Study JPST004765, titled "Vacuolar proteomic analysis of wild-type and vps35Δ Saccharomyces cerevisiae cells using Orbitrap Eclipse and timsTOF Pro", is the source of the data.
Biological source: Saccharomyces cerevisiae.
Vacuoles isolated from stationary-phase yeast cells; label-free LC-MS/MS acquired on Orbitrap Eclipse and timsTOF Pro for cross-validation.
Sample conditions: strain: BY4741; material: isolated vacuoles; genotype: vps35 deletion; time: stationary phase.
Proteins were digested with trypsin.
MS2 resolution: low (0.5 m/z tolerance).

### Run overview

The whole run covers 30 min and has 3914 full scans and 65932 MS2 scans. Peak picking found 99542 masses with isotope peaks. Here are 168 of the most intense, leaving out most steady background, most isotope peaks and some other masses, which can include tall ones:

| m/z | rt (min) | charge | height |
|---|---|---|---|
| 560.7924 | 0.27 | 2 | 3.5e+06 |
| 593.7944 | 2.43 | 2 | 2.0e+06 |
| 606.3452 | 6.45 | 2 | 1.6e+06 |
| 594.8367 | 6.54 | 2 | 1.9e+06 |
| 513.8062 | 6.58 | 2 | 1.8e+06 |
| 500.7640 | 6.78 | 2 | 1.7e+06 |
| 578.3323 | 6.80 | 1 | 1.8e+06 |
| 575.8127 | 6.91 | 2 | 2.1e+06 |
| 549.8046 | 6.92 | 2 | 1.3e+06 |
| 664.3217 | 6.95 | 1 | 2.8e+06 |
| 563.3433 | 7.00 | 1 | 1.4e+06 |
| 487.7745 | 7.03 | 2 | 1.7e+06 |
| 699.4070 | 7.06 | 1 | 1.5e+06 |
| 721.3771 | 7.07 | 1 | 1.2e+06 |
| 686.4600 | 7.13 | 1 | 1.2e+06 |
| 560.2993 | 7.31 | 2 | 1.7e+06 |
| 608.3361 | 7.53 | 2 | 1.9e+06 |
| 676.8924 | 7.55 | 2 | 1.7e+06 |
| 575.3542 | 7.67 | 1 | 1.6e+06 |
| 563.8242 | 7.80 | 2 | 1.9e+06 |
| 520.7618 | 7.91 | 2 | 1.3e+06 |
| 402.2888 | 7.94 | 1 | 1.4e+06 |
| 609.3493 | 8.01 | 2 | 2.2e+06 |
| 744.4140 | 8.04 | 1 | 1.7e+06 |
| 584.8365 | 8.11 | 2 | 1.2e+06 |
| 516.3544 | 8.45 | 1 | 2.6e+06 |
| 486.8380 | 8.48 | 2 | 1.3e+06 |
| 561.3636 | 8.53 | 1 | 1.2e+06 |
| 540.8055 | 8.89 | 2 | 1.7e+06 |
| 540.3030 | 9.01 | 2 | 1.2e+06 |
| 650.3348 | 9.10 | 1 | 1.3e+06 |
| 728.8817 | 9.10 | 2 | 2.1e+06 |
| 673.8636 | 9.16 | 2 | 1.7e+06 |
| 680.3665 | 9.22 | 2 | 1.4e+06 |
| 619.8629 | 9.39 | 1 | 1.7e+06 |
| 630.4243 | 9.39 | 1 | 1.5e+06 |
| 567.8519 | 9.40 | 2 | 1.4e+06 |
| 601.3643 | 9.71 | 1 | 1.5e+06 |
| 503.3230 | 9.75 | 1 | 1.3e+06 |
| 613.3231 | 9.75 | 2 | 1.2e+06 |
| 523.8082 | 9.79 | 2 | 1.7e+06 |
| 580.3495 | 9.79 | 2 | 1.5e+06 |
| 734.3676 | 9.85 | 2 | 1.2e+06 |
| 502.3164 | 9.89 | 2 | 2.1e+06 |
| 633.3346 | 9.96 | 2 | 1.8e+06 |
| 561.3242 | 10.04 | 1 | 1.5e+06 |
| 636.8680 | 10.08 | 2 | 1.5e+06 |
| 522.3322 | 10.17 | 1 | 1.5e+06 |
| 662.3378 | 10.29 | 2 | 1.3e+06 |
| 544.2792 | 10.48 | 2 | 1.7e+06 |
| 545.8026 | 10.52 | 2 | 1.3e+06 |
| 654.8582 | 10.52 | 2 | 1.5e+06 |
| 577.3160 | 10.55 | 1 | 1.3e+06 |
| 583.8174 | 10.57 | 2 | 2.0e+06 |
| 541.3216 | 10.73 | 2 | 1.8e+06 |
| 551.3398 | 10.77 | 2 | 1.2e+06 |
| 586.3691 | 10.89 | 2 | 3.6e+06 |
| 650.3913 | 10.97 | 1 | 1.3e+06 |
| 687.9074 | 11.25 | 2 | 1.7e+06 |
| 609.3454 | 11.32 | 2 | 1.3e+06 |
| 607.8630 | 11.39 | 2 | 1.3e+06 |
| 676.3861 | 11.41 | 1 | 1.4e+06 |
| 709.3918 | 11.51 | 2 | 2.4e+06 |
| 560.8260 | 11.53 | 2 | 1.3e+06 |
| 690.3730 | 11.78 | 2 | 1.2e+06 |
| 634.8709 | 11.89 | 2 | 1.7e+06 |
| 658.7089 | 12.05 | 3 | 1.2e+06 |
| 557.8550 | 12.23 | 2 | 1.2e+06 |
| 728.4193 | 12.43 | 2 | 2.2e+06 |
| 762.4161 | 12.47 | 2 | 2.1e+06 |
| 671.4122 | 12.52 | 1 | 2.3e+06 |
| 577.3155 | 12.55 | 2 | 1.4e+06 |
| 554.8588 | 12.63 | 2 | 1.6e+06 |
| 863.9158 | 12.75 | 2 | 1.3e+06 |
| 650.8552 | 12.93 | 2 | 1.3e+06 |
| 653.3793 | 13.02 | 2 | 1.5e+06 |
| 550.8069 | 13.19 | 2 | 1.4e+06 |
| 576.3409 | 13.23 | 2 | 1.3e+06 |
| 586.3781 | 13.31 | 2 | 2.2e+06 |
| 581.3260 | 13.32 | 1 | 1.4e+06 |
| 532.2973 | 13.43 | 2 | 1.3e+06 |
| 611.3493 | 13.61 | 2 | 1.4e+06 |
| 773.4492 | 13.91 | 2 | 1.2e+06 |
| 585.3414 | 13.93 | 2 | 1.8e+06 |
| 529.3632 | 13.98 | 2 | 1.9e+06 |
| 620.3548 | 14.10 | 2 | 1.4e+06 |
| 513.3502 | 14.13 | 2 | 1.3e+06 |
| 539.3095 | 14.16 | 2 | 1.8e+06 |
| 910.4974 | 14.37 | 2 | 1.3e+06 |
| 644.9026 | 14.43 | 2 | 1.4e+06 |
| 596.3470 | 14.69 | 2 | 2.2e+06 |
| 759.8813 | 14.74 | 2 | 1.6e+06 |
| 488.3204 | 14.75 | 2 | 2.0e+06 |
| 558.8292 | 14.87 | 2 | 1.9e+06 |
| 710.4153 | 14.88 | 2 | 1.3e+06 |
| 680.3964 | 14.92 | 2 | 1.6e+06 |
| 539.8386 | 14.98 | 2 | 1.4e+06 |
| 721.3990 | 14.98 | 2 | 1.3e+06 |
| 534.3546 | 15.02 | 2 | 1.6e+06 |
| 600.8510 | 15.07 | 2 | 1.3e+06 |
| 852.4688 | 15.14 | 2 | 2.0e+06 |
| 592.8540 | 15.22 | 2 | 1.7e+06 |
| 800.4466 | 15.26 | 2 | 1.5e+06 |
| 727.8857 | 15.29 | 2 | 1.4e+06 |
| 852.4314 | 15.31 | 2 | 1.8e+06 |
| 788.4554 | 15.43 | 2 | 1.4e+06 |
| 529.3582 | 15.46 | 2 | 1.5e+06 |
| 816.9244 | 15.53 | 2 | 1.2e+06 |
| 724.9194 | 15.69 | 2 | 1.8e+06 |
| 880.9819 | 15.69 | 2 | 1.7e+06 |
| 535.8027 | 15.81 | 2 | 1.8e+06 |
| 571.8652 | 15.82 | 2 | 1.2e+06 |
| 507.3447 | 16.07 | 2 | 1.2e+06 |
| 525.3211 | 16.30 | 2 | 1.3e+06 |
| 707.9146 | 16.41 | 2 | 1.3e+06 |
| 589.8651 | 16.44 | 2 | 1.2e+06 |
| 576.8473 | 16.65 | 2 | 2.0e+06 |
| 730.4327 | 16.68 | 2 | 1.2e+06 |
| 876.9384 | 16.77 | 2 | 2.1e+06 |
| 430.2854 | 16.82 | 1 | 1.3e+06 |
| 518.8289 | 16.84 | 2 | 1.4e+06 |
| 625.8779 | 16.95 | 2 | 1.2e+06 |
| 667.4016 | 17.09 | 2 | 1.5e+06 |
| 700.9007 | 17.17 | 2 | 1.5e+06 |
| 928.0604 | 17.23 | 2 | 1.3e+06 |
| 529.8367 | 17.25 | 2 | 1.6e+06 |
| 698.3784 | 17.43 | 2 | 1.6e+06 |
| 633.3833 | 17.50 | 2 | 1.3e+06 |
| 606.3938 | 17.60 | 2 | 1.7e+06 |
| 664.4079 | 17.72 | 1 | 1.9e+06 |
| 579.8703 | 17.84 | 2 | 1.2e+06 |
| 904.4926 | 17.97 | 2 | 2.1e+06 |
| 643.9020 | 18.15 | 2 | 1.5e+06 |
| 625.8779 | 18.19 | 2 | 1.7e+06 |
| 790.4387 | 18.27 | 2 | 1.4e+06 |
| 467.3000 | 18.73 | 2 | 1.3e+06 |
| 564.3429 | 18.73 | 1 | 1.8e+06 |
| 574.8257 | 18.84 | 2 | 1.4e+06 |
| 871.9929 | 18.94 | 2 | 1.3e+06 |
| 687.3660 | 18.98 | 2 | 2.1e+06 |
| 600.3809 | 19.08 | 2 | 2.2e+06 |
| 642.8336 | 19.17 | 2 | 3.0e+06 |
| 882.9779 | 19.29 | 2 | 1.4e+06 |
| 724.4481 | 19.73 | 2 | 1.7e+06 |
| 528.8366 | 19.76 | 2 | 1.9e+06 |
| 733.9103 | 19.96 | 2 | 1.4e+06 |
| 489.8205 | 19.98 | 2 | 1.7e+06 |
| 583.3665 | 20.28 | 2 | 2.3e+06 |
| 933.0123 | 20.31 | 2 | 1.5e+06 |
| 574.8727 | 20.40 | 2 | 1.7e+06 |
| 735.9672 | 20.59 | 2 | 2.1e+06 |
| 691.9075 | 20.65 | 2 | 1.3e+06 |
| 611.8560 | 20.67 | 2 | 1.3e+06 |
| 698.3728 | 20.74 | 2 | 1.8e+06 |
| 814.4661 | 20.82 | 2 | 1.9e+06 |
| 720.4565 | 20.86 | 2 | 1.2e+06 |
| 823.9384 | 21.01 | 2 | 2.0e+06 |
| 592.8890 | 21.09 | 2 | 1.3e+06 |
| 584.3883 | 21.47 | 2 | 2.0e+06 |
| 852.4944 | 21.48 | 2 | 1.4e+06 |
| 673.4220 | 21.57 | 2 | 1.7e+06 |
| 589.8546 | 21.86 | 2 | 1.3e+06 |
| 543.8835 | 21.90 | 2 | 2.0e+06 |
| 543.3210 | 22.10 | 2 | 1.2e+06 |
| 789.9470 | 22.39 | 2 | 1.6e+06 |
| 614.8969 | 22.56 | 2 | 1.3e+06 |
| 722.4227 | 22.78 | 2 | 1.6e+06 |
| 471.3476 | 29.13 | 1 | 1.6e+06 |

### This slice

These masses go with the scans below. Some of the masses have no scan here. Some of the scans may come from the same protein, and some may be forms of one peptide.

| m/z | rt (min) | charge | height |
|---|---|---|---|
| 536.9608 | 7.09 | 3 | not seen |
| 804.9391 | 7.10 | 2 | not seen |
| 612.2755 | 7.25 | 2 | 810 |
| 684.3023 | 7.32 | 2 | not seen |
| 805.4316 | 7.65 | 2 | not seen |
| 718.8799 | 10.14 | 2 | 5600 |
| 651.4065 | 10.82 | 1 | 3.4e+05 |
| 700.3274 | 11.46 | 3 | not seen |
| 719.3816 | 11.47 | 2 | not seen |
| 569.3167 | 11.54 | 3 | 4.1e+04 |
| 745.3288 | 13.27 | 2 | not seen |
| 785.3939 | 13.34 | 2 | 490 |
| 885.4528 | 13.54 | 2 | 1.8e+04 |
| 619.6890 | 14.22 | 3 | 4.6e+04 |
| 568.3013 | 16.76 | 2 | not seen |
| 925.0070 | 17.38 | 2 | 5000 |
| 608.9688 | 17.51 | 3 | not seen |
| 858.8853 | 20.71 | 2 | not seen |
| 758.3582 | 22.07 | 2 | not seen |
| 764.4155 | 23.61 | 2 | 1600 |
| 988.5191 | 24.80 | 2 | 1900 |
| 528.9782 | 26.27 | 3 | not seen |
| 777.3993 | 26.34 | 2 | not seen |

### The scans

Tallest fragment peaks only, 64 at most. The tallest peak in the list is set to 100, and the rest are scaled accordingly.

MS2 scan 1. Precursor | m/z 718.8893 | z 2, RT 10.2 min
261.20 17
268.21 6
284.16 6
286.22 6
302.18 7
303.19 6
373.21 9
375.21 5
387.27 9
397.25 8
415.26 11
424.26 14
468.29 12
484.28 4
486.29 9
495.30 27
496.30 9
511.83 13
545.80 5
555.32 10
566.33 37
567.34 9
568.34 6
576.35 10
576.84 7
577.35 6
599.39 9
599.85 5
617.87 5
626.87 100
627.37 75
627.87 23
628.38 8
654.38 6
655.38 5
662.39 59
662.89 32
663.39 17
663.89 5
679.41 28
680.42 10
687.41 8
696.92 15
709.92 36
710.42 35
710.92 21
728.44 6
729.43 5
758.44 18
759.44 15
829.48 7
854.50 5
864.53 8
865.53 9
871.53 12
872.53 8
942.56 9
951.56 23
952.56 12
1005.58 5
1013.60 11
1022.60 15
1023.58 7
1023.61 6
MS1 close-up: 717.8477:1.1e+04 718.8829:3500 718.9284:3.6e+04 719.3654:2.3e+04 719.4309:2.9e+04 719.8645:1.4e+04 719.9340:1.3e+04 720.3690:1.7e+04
Ions assigned: 261.20 y2 | 424.26 y3 | 495.30 y4 | 566.33 y5 | 679.41 y6 | 864.53 y7 | 951.56 y8 | 1022.60 y9 | 511.83 y9^2 | 576.35 y10^2 | 626.87 y11^2 | 662.39 y12^2 | 286.22 b3 | 415.26 b4 | 486.29 b5 | 758.44 b7 | 871.53 b8 | 942.56 b9 | 1013.60 b10 | 1005.58 y9-NH3 | 268.21 b3-H2O | 397.25 b4-H2O | 468.29 b5-H2O | 555.32 b6-H2O | 854.50 b8-NH3 | 387.27 a4 | 709.92 parent-H2O^2 | 496.30 y4 iso1 | 567.34 y5 iso1 | 680.42 y6 iso1 | 872.53 b8 iso1 | 952.56 y8 iso1 | 1023.58 y9 iso1
Hits:
- IATEASK[+57.0215]LAAYNK (prob. 0.90)

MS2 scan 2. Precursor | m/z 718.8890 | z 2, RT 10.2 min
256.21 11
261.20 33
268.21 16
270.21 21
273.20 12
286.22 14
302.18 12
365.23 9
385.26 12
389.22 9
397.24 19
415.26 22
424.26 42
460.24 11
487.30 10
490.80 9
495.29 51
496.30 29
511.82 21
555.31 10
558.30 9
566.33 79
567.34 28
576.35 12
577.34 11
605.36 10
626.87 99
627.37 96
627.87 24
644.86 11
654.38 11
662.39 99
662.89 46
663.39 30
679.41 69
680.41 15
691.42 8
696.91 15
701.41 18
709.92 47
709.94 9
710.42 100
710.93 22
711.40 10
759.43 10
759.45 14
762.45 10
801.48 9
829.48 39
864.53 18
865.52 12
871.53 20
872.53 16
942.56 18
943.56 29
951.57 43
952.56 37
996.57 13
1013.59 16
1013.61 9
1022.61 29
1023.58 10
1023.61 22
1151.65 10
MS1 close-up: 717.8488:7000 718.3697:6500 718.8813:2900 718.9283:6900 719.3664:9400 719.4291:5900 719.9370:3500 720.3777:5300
Same precursor as scan 1 and at about the same time. The peaks in common include scan 1's y6, y7, y8, y9, y9^2, y10^2, y11^2 and y12^2.
Ions assigned: 261.20 y2 | 424.26 y3 | 495.29 y4 | 566.33 y5 | 679.41 y6 | 864.53 y7 | 951.57 y8 | 1022.61 y9 | 511.82 y9^2 | 1151.65 y10 | 576.35 y10^2 | 626.87 y11^2 | 662.39 y12^2 | 286.22 b3 | 415.26 b4 | 871.53 b8 | 942.56 b9 | 1013.59 b10 | 268.21 b3-H2O | 397.24 b4-H2O | 555.31 b6-H2O | 996.57 b10-NH3 | 709.92 parent-H2O^2 | 567.34 y5 iso1 | 680.41 y6 iso1 | 865.52 y7 iso1 | 1023.58 y9 iso1
Hits:
- IATEASK[+57.0215]LAAYNK (prob. 0.75)
- none of these (prob. 0.25)

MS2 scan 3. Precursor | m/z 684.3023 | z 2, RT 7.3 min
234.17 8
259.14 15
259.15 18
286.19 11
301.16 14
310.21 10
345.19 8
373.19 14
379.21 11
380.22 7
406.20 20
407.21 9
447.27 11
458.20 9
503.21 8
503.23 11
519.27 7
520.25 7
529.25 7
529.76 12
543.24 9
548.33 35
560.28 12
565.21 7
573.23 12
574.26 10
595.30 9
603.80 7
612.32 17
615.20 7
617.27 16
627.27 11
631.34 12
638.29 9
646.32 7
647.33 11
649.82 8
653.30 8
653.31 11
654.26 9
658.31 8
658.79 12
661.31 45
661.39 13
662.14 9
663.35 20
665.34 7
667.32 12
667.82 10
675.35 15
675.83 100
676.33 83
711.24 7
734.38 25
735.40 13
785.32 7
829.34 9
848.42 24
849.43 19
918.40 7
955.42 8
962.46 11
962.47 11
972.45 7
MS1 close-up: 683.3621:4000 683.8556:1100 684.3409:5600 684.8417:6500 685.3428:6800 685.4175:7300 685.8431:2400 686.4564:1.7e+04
Ions assigned: 310.21 y2 | 447.27 y3 | 548.33 y4 | 663.35 y5 | 734.38 y6 | 848.42 y7 | 962.46 y8 | 612.32 y10^2 | 259.15 b3 | 406.20 b4 | 520.25 b5 | 646.32 y5-NH3 | 503.23 b5-NH3 | 617.27 b6-NH3 | 675.35 parent-H2O^2 | 735.40 y6 iso1
Hits:
- GSNFNNADTHYK (prob. 0.99)

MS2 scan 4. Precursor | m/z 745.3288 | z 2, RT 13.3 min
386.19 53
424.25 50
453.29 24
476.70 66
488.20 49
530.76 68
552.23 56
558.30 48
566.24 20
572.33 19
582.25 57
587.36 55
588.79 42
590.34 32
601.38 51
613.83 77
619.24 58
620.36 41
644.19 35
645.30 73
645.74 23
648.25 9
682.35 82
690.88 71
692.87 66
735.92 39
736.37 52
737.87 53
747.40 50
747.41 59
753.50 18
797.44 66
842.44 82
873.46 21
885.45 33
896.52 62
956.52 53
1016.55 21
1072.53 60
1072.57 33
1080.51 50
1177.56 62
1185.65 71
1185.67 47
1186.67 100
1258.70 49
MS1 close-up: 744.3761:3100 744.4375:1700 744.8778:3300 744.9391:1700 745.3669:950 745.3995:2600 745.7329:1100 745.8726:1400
Ions assigned: -
Hits: no peptide assigned

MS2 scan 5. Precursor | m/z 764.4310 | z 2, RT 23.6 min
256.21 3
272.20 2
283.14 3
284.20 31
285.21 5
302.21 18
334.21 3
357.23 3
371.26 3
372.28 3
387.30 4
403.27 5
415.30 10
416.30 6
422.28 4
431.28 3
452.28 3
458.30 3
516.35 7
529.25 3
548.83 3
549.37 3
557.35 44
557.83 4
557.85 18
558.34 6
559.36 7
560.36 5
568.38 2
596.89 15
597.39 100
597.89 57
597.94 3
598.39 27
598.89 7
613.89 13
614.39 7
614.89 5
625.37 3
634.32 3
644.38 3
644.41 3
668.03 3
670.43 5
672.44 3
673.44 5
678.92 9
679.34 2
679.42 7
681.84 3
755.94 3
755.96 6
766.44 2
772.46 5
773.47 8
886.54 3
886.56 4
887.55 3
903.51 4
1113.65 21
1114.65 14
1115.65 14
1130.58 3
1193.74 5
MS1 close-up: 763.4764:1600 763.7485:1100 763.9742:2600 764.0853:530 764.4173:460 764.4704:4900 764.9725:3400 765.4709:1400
Ions assigned: 403.27 y3 | 516.35 y4 | 644.41 y5 | 772.46 y6 | 903.51 y7 | 452.28 y7^2 | 1113.65 y9 | 557.35 y9^2 | 613.89 y10^2 | 670.43 y11^2 | 302.21 b3 | 415.30 b4 | 625.37 b6 | 256.21 y2-H2O | 886.56 y7-NH3 | 284.20 b3-H2O | 387.30 a4 | 597.39 a6 | 887.55 y7-NH3 iso1 | 1114.65 y9 iso1
Hits:
- STILPLMQQLEVR (prob. 0.99)

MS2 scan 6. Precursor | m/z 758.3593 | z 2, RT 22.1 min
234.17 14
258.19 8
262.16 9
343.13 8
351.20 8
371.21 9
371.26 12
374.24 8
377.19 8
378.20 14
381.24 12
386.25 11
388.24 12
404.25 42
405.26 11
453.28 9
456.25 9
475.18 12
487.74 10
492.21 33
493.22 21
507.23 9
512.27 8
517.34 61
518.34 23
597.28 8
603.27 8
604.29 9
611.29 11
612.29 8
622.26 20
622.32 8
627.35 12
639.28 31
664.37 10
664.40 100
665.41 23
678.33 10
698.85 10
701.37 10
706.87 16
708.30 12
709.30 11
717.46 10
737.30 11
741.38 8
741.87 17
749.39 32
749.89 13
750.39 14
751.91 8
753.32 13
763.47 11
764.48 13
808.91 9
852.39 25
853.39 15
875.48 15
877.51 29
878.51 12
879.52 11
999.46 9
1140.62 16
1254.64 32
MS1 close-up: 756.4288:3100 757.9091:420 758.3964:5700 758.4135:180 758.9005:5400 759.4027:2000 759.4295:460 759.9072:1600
Ions assigned: 404.25 y3 | 517.34 y4 | 664.40 y5 | 763.47 y6 | 877.51 y7 | 1254.64 y10 | 701.37 y11^2 | 262.16 b2 | 377.19 b3 | 492.21 b4 | 639.28 b5 | 753.32 b6 | 852.39 b7 | 999.46 b8 | 258.19 y2-H2O | 386.25 y3-H2O | 475.18 b4-NH3 | 622.26 b5-NH3 | 234.17 a2 | 611.29 a5 | 749.39 parent-H2O^2 | 405.26 y3 iso1 | 518.34 y4 iso1 | 665.41 y5 iso1 | 853.39 b7 iso1 | 878.51 y7 iso1
Hits:
- NFDDFNVFLQEK (prob. 0.99)

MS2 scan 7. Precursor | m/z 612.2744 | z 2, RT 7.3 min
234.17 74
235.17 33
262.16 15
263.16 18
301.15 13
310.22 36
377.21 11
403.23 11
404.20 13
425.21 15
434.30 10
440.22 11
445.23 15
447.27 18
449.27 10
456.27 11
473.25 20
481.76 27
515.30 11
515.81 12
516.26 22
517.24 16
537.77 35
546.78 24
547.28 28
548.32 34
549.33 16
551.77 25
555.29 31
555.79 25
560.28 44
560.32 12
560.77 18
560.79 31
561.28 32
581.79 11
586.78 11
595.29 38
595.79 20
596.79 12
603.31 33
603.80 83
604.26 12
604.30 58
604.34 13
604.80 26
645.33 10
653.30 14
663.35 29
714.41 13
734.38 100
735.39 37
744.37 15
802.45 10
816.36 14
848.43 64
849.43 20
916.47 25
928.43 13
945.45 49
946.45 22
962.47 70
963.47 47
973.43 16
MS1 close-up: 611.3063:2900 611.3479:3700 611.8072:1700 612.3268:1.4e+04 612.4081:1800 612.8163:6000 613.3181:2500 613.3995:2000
Relative to scan 3, the neutral mass is about 144.06 Da lighter. The peaks in common include that scan's y2, y3, y4, y5, y6, y7 and y8. Moved by the same mass: that scan's b4 to 262.16 (b2 here).
Ions assigned: 310.22 y2 | 447.27 y3 | 548.32 y4 | 663.35 y5 | 734.38 y6 | 848.43 y7 | 962.47 y8 | 481.76 y8^2 | 555.29 y9^2 | 262.16 b2 | 645.33 y5-H2O | 473.25 b4-NH3 | 234.17 a2 | 603.31 parent-H2O^2 | 549.33 y4 iso1 | 735.39 y6 iso1 | 849.43 y7 iso1 | 963.47 y8 iso1
Hits:
- NFNNADTHYK (prob. 0.99)

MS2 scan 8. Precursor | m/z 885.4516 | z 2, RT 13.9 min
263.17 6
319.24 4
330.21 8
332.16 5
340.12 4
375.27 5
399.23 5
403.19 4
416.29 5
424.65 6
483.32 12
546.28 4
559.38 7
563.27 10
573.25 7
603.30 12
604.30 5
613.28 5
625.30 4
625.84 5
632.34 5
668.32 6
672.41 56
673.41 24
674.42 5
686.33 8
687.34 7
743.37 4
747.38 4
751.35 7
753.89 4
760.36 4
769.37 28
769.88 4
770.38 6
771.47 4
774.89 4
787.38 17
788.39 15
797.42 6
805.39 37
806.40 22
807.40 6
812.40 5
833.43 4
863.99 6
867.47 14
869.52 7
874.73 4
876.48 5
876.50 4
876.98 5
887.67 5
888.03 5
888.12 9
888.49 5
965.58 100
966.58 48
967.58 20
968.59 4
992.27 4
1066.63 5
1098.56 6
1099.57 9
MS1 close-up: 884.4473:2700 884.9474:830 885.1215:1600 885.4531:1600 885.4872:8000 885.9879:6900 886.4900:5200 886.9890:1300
Ions assigned: 375.27 y3 | 672.41 y6 | 771.47 y7 | 965.58 y9 | 483.32 y9^2 | 1066.63 y10 | 330.21 b3 | 603.30 b6 | 805.39 b8 | 1098.56 b11 | 399.23 b4-H2O | 686.33 b7-H2O | 787.38 b8-H2O | 876.48 parent-H2O^2 | 604.30 b6 iso1 | 673.41 y6 iso1 | 806.40 b8 iso1 | 966.58 y9 iso1
Hits:
- ELSSADTTPPVPAETVR (prob. 0.90)

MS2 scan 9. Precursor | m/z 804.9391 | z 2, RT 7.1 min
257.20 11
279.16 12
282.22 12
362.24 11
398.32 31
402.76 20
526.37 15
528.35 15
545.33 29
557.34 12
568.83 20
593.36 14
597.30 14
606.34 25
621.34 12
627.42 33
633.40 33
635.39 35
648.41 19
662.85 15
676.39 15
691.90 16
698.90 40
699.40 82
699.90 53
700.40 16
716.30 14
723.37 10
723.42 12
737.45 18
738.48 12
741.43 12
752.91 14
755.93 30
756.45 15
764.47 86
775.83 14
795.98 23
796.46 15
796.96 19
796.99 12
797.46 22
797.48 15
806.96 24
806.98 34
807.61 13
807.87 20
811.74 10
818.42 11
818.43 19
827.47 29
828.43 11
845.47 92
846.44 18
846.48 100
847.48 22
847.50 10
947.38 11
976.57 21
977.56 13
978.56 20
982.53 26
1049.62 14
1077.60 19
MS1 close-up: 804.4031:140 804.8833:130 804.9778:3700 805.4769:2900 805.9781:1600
Ions assigned: 362.24 y3 | 633.40 y6 | 845.47 y8 | 982.53 y9 | 606.34 y11^2 | 698.90 y12^2 | 398.32 b3 | 526.37 b4 | 627.42 b5 | 764.47 b6 | 976.57 b8 | 1077.60 b9 | 257.20 y2-H2O | 827.47 y8-H2O | 1049.62 a9 | 795.98 parent-H2O^2 | 846.44 y8 iso1 | 977.56 b8 iso1
Hits:
- VLK[+57.0215]QTHPDTGISQK (prob. 0.90)

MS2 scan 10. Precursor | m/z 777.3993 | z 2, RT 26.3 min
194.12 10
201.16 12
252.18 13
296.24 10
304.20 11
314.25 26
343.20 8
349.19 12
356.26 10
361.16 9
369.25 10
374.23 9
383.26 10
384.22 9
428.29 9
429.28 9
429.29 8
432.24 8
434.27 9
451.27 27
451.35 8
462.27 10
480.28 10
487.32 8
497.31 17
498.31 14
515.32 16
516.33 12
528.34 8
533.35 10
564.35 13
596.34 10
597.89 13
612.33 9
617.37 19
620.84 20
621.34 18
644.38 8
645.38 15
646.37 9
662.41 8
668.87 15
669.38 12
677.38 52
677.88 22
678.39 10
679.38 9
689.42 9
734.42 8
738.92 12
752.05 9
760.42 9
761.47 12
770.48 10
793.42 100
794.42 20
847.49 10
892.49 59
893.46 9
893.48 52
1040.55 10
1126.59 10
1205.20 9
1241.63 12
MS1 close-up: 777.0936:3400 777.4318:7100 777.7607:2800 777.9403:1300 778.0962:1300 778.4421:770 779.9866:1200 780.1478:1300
Ions assigned: 304.20 y2 | 451.27 y3 | 564.35 y4 | 679.38 y5 | 793.42 y6 | 892.49 y7 | 1126.59 y9 | 620.84 y10^2 | 677.38 y11^2 | 201.16 b2 | 314.25 b3 | 428.29 b4 | 515.32 b5 | 662.41 b6 | 761.47 b7 | 434.27 y3-NH3 | 296.24 b3-H2O | 497.31 b5-H2O | 644.38 b6-H2O | 645.38 b6-NH3 | 487.32 a5 | 847.49 a8 | 794.42 y6 iso1 | 893.46 y7 iso1
Hits:
- SILNSFVNDIFER (prob. 0.99)

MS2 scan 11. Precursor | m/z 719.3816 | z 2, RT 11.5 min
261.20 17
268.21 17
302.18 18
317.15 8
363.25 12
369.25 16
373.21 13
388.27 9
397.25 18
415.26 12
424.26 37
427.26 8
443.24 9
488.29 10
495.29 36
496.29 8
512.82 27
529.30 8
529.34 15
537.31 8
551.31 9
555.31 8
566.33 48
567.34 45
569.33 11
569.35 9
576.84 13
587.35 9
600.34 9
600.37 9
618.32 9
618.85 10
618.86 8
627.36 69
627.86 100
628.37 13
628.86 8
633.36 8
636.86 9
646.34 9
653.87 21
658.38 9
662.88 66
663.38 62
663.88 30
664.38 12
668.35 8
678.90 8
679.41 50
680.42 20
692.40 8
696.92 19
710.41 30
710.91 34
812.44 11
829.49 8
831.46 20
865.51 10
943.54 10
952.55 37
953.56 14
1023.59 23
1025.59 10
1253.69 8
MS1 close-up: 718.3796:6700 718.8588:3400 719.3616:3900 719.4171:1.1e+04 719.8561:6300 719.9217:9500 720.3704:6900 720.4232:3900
Relative to scan 1, this peptide measures about 0.98 Da heavier. Recurring here: that scan's y2, y3, y4, y5, y6, y10^2, y11^2 and y12^2.
Ions assigned: 261.20 y2 | 424.26 y3 | 495.29 y4 | 566.33 y5 | 679.41 y6 | 865.51 y7 | 952.55 y8 | 1023.59 y9 | 576.84 y10^2 | 1253.69 y11 | 627.36 y11^2 | 662.88 y12^2 | 415.26 b4 | 943.54 b9 | 646.34 b12^2 | 268.21 b3-H2O | 397.25 b4-H2O | 555.31 b6-H2O | 710.41 parent-H2O^2 | 496.29 y4 iso1 | 680.42 y6 iso1 | 953.56 y8 iso1
Hits:
- IATEASK[+58.0055]LAAYNK (prob. 0.75)
- none of these (prob. 0.25)

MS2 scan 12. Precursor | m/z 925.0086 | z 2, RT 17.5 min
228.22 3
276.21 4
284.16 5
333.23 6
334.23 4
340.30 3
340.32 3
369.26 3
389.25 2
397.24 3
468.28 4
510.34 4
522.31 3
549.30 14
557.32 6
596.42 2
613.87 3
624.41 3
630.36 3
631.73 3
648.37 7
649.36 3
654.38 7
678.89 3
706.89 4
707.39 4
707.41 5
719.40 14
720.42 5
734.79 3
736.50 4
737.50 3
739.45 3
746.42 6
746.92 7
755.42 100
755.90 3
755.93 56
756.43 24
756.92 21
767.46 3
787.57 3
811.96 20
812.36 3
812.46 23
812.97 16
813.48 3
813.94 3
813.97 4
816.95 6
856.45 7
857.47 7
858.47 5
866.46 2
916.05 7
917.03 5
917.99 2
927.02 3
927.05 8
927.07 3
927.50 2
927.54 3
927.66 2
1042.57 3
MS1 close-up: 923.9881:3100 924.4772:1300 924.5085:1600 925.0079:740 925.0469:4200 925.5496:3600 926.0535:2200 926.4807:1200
Ions assigned: 276.21 y2 | 333.23 y3 | 549.30 y5 | 648.37 y6 | 719.40 y7 | 856.45 y8 | 1042.57 y9 | 755.42 y14^2 | 811.96 y15^2 | 340.30 b3 | 736.50 b7 | 630.36 y6-H2O | 649.36 y6 iso1 | 720.42 y7 iso1
Hits:
- LILPGELAK[+58.0055]HAVSEGTR (prob. 0.75)
- none of these (prob. 0.25)

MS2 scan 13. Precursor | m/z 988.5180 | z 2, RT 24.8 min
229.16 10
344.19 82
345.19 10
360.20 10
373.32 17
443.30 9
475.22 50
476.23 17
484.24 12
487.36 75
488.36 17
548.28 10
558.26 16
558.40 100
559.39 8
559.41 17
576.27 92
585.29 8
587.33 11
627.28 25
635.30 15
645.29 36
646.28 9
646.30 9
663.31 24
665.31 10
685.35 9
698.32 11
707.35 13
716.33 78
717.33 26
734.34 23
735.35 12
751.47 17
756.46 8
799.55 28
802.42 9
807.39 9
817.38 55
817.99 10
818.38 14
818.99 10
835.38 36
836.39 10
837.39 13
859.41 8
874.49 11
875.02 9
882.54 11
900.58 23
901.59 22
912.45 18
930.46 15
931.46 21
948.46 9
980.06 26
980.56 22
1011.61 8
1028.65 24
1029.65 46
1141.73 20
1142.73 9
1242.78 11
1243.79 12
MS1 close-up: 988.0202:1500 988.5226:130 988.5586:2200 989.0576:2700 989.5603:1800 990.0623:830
Ions assigned: 373.32 y3 | 487.36 y4 | 558.40 y5 | 799.55 y7 | 900.58 y8 | 1028.65 y9 | 1141.73 y10 | 1242.78 y11 | 751.47 y14^2 | 874.49 y16^2 | 229.16 b2 | 344.19 b3 | 475.22 b4 | 576.27 b5 | 663.31 b6 | 734.34 b7 | 835.38 b8 | 948.46 b9 | 882.54 y8-H2O | 1011.61 y9-NH3 | 558.26 b5-H2O | 645.29 b6-H2O | 716.33 b7-H2O | 817.38 b8-H2O | 930.46 b9-H2O | 548.28 a5 | 635.30 a6 | 807.39 a8 | 476.23 b4 iso1 | 488.36 y4 iso1 | 559.39 y5 iso1 | 646.28 b6-H2O iso1 | 717.33 b7-H2O iso1 | 735.35 b7 iso1 | 836.39 b8 iso1 | 1142.73 y10 iso1
Hits:
- DLDMTSATLQTQIANIIK (prob. 0.99)

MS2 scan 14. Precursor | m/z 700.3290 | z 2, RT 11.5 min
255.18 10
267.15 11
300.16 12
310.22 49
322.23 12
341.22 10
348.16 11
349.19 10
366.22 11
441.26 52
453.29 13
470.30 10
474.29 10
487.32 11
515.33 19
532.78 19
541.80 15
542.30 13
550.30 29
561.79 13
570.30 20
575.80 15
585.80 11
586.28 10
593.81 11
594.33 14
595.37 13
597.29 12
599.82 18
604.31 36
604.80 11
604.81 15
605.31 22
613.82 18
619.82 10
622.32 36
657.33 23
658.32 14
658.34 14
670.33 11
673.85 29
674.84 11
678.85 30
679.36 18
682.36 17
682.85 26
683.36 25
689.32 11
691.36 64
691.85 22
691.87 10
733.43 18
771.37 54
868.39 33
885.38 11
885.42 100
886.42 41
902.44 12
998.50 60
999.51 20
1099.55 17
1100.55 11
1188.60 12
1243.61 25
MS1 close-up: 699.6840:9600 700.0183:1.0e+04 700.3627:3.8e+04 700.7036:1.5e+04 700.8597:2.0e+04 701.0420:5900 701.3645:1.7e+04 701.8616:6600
Ions assigned: 310.22 y2 | 441.26 y3 | 570.30 y4 | 657.33 y5 | 771.37 y6 | 885.42 y7 | 998.50 y8 | 1099.55 y9 | 550.30 y9^2 | 593.81 y10^2 | 1243.61 y11 | 622.32 y11^2 | 515.33 b6 | 868.39 y7-NH3 | 487.32 a6 | 691.36 parent-H2O^2 | 886.42 y7 iso1 | 999.51 y8 iso1 | 1100.55 y9 iso1
Hits:
- GVGSTLNNSEMYK (prob. 0.99)

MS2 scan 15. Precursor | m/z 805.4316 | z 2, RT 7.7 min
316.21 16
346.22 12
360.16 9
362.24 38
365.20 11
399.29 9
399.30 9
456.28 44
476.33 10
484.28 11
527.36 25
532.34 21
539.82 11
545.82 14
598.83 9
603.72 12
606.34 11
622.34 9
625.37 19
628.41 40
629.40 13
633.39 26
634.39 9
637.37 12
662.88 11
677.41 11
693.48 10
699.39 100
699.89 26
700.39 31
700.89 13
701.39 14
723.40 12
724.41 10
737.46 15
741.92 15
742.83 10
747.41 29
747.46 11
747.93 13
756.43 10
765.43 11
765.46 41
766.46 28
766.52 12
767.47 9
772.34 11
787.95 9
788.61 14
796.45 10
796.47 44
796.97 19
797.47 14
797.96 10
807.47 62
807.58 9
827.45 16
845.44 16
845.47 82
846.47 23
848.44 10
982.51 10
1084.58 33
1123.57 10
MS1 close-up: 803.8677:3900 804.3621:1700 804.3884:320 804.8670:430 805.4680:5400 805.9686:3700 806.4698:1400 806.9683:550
Compared with scan 9, the neutral mass is about 0.98 Da heavier. Shared peaks include that scan's y3, y6, y8, y9, y11^2 and y12^2.
Ions assigned: 362.24 y3 | 532.34 y5 | 633.39 y6 | 845.47 y8 | 982.51 y9 | 606.34 y11^2 | 699.39 y12^2 | 399.29 b3 | 527.36 b4 | 628.41 b5 | 765.46 b6 | 827.45 y8-H2O | 747.41 b6-H2O | 737.46 a6 | 796.47 parent-H2O^2 | 629.40 b5 iso1 | 634.39 y6 iso1 | 846.47 y8 iso1
Hits:
- VLK[+58.0055]QTHPDTGISQK (prob. 0.75)
- none of these (prob. 0.25)

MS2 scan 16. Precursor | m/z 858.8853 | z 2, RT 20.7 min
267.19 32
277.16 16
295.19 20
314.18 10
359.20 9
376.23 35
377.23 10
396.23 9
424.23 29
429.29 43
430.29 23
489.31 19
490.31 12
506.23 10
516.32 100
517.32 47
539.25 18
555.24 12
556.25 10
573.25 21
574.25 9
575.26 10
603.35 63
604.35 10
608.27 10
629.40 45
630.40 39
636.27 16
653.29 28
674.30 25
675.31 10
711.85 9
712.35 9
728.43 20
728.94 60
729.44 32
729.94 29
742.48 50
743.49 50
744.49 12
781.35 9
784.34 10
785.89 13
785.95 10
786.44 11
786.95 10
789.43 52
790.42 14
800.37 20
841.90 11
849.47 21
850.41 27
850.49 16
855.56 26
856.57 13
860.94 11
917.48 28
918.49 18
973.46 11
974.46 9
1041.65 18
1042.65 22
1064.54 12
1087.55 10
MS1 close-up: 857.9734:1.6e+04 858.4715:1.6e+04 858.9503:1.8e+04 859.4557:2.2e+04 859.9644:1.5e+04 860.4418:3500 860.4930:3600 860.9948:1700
Ions assigned: 376.23 y3 | 489.31 y4 | 603.35 y5 | 789.43 y6 | 917.48 y7 | 1064.54 y8 | 711.85 y11^2 | 295.19 b2 | 424.23 b3 | 539.25 b4 | 653.29 b5 | 800.37 b6 | 359.20 y3-NH3 | 277.16 b2-H2O | 636.27 b5-NH3 | 267.19 a2 | 396.23 a3 | 377.23 y3 iso1 | 604.35 y5 iso1 | 790.42 y6 iso1 | 918.49 y7 iso1
Hits:
- FFEDNFQWNLNDK (prob. 0.99)

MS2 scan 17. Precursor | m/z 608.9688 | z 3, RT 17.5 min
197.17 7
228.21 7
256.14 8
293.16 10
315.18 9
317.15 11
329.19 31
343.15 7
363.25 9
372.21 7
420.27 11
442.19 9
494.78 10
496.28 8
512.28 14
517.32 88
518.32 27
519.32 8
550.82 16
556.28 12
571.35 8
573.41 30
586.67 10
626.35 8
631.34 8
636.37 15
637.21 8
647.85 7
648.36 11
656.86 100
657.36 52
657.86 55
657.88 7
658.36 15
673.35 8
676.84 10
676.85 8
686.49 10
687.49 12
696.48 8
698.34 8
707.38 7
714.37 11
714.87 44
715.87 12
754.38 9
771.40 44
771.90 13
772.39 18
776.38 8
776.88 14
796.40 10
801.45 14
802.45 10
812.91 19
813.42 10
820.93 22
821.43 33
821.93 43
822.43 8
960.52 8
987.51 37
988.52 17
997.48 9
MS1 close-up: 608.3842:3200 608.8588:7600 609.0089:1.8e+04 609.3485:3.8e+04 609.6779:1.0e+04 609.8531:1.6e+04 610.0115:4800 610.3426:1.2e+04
Ions assigned: 420.27 y3 | 517.32 y4 | 801.45 y6 | 987.51 y8 | 550.82 y9^2 | 656.86 y11^2 | 714.37 y12^2 | 771.40 y13^2 | 820.93 y14^2 | 586.67 b11^2 | 636.37 y5-H2O | 647.85 y11-H2O^2 | 496.28 b5-NH3 | 707.38 b7-H2O | 256.14 a3 | 518.32 y4 iso1 | 637.21 y5-H2O iso1 | 988.52 y8 iso1
Hits:
- AIVNDPDLGEFHPLC[+57.0215]K (prob. 0.99)

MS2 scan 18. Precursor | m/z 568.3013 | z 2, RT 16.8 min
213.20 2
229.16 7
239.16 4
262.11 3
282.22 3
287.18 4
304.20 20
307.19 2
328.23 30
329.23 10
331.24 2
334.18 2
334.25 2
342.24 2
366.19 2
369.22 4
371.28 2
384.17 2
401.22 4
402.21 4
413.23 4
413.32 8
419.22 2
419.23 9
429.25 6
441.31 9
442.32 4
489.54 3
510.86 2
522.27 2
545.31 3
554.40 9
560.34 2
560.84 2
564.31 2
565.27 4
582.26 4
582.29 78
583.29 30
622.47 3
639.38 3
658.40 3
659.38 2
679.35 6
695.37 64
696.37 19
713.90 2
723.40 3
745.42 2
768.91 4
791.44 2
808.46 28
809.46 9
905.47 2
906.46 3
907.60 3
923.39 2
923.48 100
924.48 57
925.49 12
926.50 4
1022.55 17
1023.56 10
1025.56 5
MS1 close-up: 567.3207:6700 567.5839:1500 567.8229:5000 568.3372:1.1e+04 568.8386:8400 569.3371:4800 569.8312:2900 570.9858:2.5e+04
Ions assigned: 304.20 y2 | 419.23 y3 | 582.29 y4 | 695.37 y5 | 808.46 y6 | 923.48 y7 | 1022.55 y8 | 213.20 b2 | 328.23 b3 | 441.31 b4 | 554.40 b5 | 287.18 y2-NH3 | 401.22 y3-H2O | 402.21 y3-NH3 | 564.31 y4-H2O | 565.27 y4-NH3 | 791.44 y6-NH3 | 905.47 y7-H2O | 906.46 y7-NH3 | 413.32 a4 | 442.32 b4 iso1 | 583.29 y4 iso1 | 696.37 y5 iso1 | 809.46 y6 iso1 | 924.48 y7 iso1 | 1023.56 y8 iso1
Hits:
- IVDLIYDER (prob. 0.99)

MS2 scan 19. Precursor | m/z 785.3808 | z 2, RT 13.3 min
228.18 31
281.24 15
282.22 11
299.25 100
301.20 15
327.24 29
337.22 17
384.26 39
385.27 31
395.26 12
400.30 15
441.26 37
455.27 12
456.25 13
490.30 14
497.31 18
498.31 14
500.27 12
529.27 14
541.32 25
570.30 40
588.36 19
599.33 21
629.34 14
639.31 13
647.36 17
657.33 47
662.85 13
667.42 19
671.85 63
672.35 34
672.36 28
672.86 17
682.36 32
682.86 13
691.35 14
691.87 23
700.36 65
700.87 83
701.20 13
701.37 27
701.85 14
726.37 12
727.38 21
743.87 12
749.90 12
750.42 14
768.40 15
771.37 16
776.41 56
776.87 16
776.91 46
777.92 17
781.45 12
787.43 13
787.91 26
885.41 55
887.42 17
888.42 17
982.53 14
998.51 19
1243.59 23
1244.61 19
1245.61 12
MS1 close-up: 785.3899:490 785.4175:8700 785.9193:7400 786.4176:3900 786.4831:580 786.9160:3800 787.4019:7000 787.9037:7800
Against scan 14, the neutral mass is about 170.10 Da heavier. Recurring here: scan 14's y3, y4, y5, y6, y7, y8 and y11.
Ions assigned: 441.26 y3 | 570.30 y4 | 657.33 y5 | 771.37 y6 | 885.41 y7 | 998.51 y8 | 1243.59 y11 | 671.85 y12^2 | 700.36 y13^2 | 749.90 y14^2 | 228.18 b3 | 327.24 b4 | 384.26 b5 | 639.31 y5-H2O | 667.42 b8-H2O | 781.45 b9-H2O | 982.53 b11-H2O | 299.25 a4 | 776.41 parent-H2O^2 | 1244.61 y11 iso1
Hits:
- AVGVGSTLNNSEMYK (prob. 0.99)

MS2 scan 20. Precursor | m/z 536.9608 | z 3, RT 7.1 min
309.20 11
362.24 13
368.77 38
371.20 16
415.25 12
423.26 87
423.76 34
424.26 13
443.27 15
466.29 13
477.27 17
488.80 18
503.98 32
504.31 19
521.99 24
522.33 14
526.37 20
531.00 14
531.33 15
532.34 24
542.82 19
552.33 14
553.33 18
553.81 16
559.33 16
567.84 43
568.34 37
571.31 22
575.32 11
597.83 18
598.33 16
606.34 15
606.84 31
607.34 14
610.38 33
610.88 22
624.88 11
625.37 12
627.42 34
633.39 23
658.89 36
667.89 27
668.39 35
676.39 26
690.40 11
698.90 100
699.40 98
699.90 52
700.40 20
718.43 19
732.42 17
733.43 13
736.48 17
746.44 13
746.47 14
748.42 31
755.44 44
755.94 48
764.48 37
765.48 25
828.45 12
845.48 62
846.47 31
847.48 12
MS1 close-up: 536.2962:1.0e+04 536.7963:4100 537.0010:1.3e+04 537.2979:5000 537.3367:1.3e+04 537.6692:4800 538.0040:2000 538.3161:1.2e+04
The same neutral mass as scan 9, at another charge and at about the same time. Shared peaks include that scan's b4, b5, b6, y3, y6, y8, y11^2 and y12^2.
Ions assigned: 362.24 y3 | 532.34 y5 | 633.39 y6 | 748.42 y7 | 845.48 y8 | 423.26 y8^2 | 606.34 y11^2 | 698.90 y12^2 | 755.44 y13^2 | 503.98 y13^3 | 526.37 b4 | 627.42 b5 | 764.48 b6 | 488.80 b8^2 | 567.84 b10^2 | 667.89 b12^2 | 736.48 a6 | 746.44 b6-H2O or y13-H2O^2 | 846.47 y8 iso1
Hits:
- VLK[+57.0215]QTHPDTGISQK (prob. 0.85)
- none of these (prob. 0.15)

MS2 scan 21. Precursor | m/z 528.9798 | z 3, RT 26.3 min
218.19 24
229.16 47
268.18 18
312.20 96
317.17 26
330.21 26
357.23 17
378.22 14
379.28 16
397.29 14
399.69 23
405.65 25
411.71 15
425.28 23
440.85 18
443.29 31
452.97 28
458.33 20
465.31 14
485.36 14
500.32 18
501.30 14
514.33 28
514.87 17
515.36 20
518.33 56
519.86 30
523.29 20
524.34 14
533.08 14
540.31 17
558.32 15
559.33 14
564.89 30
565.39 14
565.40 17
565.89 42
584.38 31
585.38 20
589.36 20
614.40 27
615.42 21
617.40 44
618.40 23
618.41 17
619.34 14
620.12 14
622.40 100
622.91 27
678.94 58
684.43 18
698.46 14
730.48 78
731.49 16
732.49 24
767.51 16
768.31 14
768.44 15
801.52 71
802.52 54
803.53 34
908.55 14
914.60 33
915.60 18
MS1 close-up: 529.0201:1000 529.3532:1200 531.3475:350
Ions assigned: -
Hits: unidentified

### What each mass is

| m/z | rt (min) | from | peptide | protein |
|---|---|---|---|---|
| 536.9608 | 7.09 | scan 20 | VLK[+57.0215]QTHPDTGISQK | HTB2 (or a close relative) |
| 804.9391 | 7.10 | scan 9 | VLK[+57.0215]QTHPDTGISQK | HTB2 (or a close relative) |
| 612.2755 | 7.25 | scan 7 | NFNNADTHYK | SFH1 |
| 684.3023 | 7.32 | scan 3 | GSNFNNADTHYK | SFH1 |
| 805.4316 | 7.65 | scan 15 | VLK[+58.0055]QTHPDTGISQK (uncertain) | HTB2 (or a close relative), if the peptide is right |
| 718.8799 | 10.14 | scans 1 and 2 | IATEASK[+57.0215]LAAYNK | HTB2 (or a close relative) |
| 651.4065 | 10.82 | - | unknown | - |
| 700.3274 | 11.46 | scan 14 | GVGSTLNNSEMYK | SPN1 |
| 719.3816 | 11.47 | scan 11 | IATEASK[+58.0055]LAAYNK (uncertain) | HTB2 (or a close relative), if the peptide is right |
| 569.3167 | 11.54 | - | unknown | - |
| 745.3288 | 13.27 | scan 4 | unknown | - |
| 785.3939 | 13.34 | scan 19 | AVGVGSTLNNSEMYK | SPN1 |
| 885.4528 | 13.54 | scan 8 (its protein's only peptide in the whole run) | ELSSADTTPPVPAETVR | SMC5 (rests on one peptide) |
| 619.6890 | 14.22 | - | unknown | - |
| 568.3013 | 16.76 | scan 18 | IVDLIYDER | SNG1 |
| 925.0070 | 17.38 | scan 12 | LILPGELAK[+58.0055]HAVSEGTR (uncertain) | HTB2 (or a close relative), if the peptide is right |
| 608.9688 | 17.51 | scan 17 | AIVNDPDLGEFHPLC[+57.0215]K | PDP3 |
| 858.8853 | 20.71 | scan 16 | FFEDNFQWNLNDK | SFH1 |
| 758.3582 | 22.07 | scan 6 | NFDDFNVFLQEK | PDP3 |
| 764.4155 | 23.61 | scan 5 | STILPLMQQLEVR | SNG1 |
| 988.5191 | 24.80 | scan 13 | DLDMTSATLQTQIANIIK | SFH1 |
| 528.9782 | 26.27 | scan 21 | unknown | - |
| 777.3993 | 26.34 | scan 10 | SILNSFVNDIFER | HTB2 (or a close relative) |

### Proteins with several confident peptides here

- Scans 1, 9, 10 and 20: 3 peptides of Histone H2B.2 (HTB2, P02294). These scans cover residues 48-61 and 64-89 of its 131 residues. Each could also come from a close relative. Scans 2, 11, 12 and 15 may belong here too.
- Scans 3, 7, 13 and 16: 4 peptides of Chromatin structure-remodeling complex subunit SFH1 (SFH1, Q06168). These scans cover residues 62-73, 242-259 and 291-303 of its 426 residues.
- Scans 5 and 18: 2 peptides of Nitrosoguanidine resistance protein SNG1 (SNG1, P46950). These scans cover residues 198-206 and 255-267 of its 547 residues.
- Scans 6 and 17: 2 peptides of NuA3 HAT complex component PDP3 (PDP3, Q06188). These scans cover residues 95-106 and 265-280 of its 304 residues.
- Scans 14 and 19: 2 peptides of Transcription factor SPN1 (SPN1, Q06505). These scans cover residues 385-399 of its 410 residues.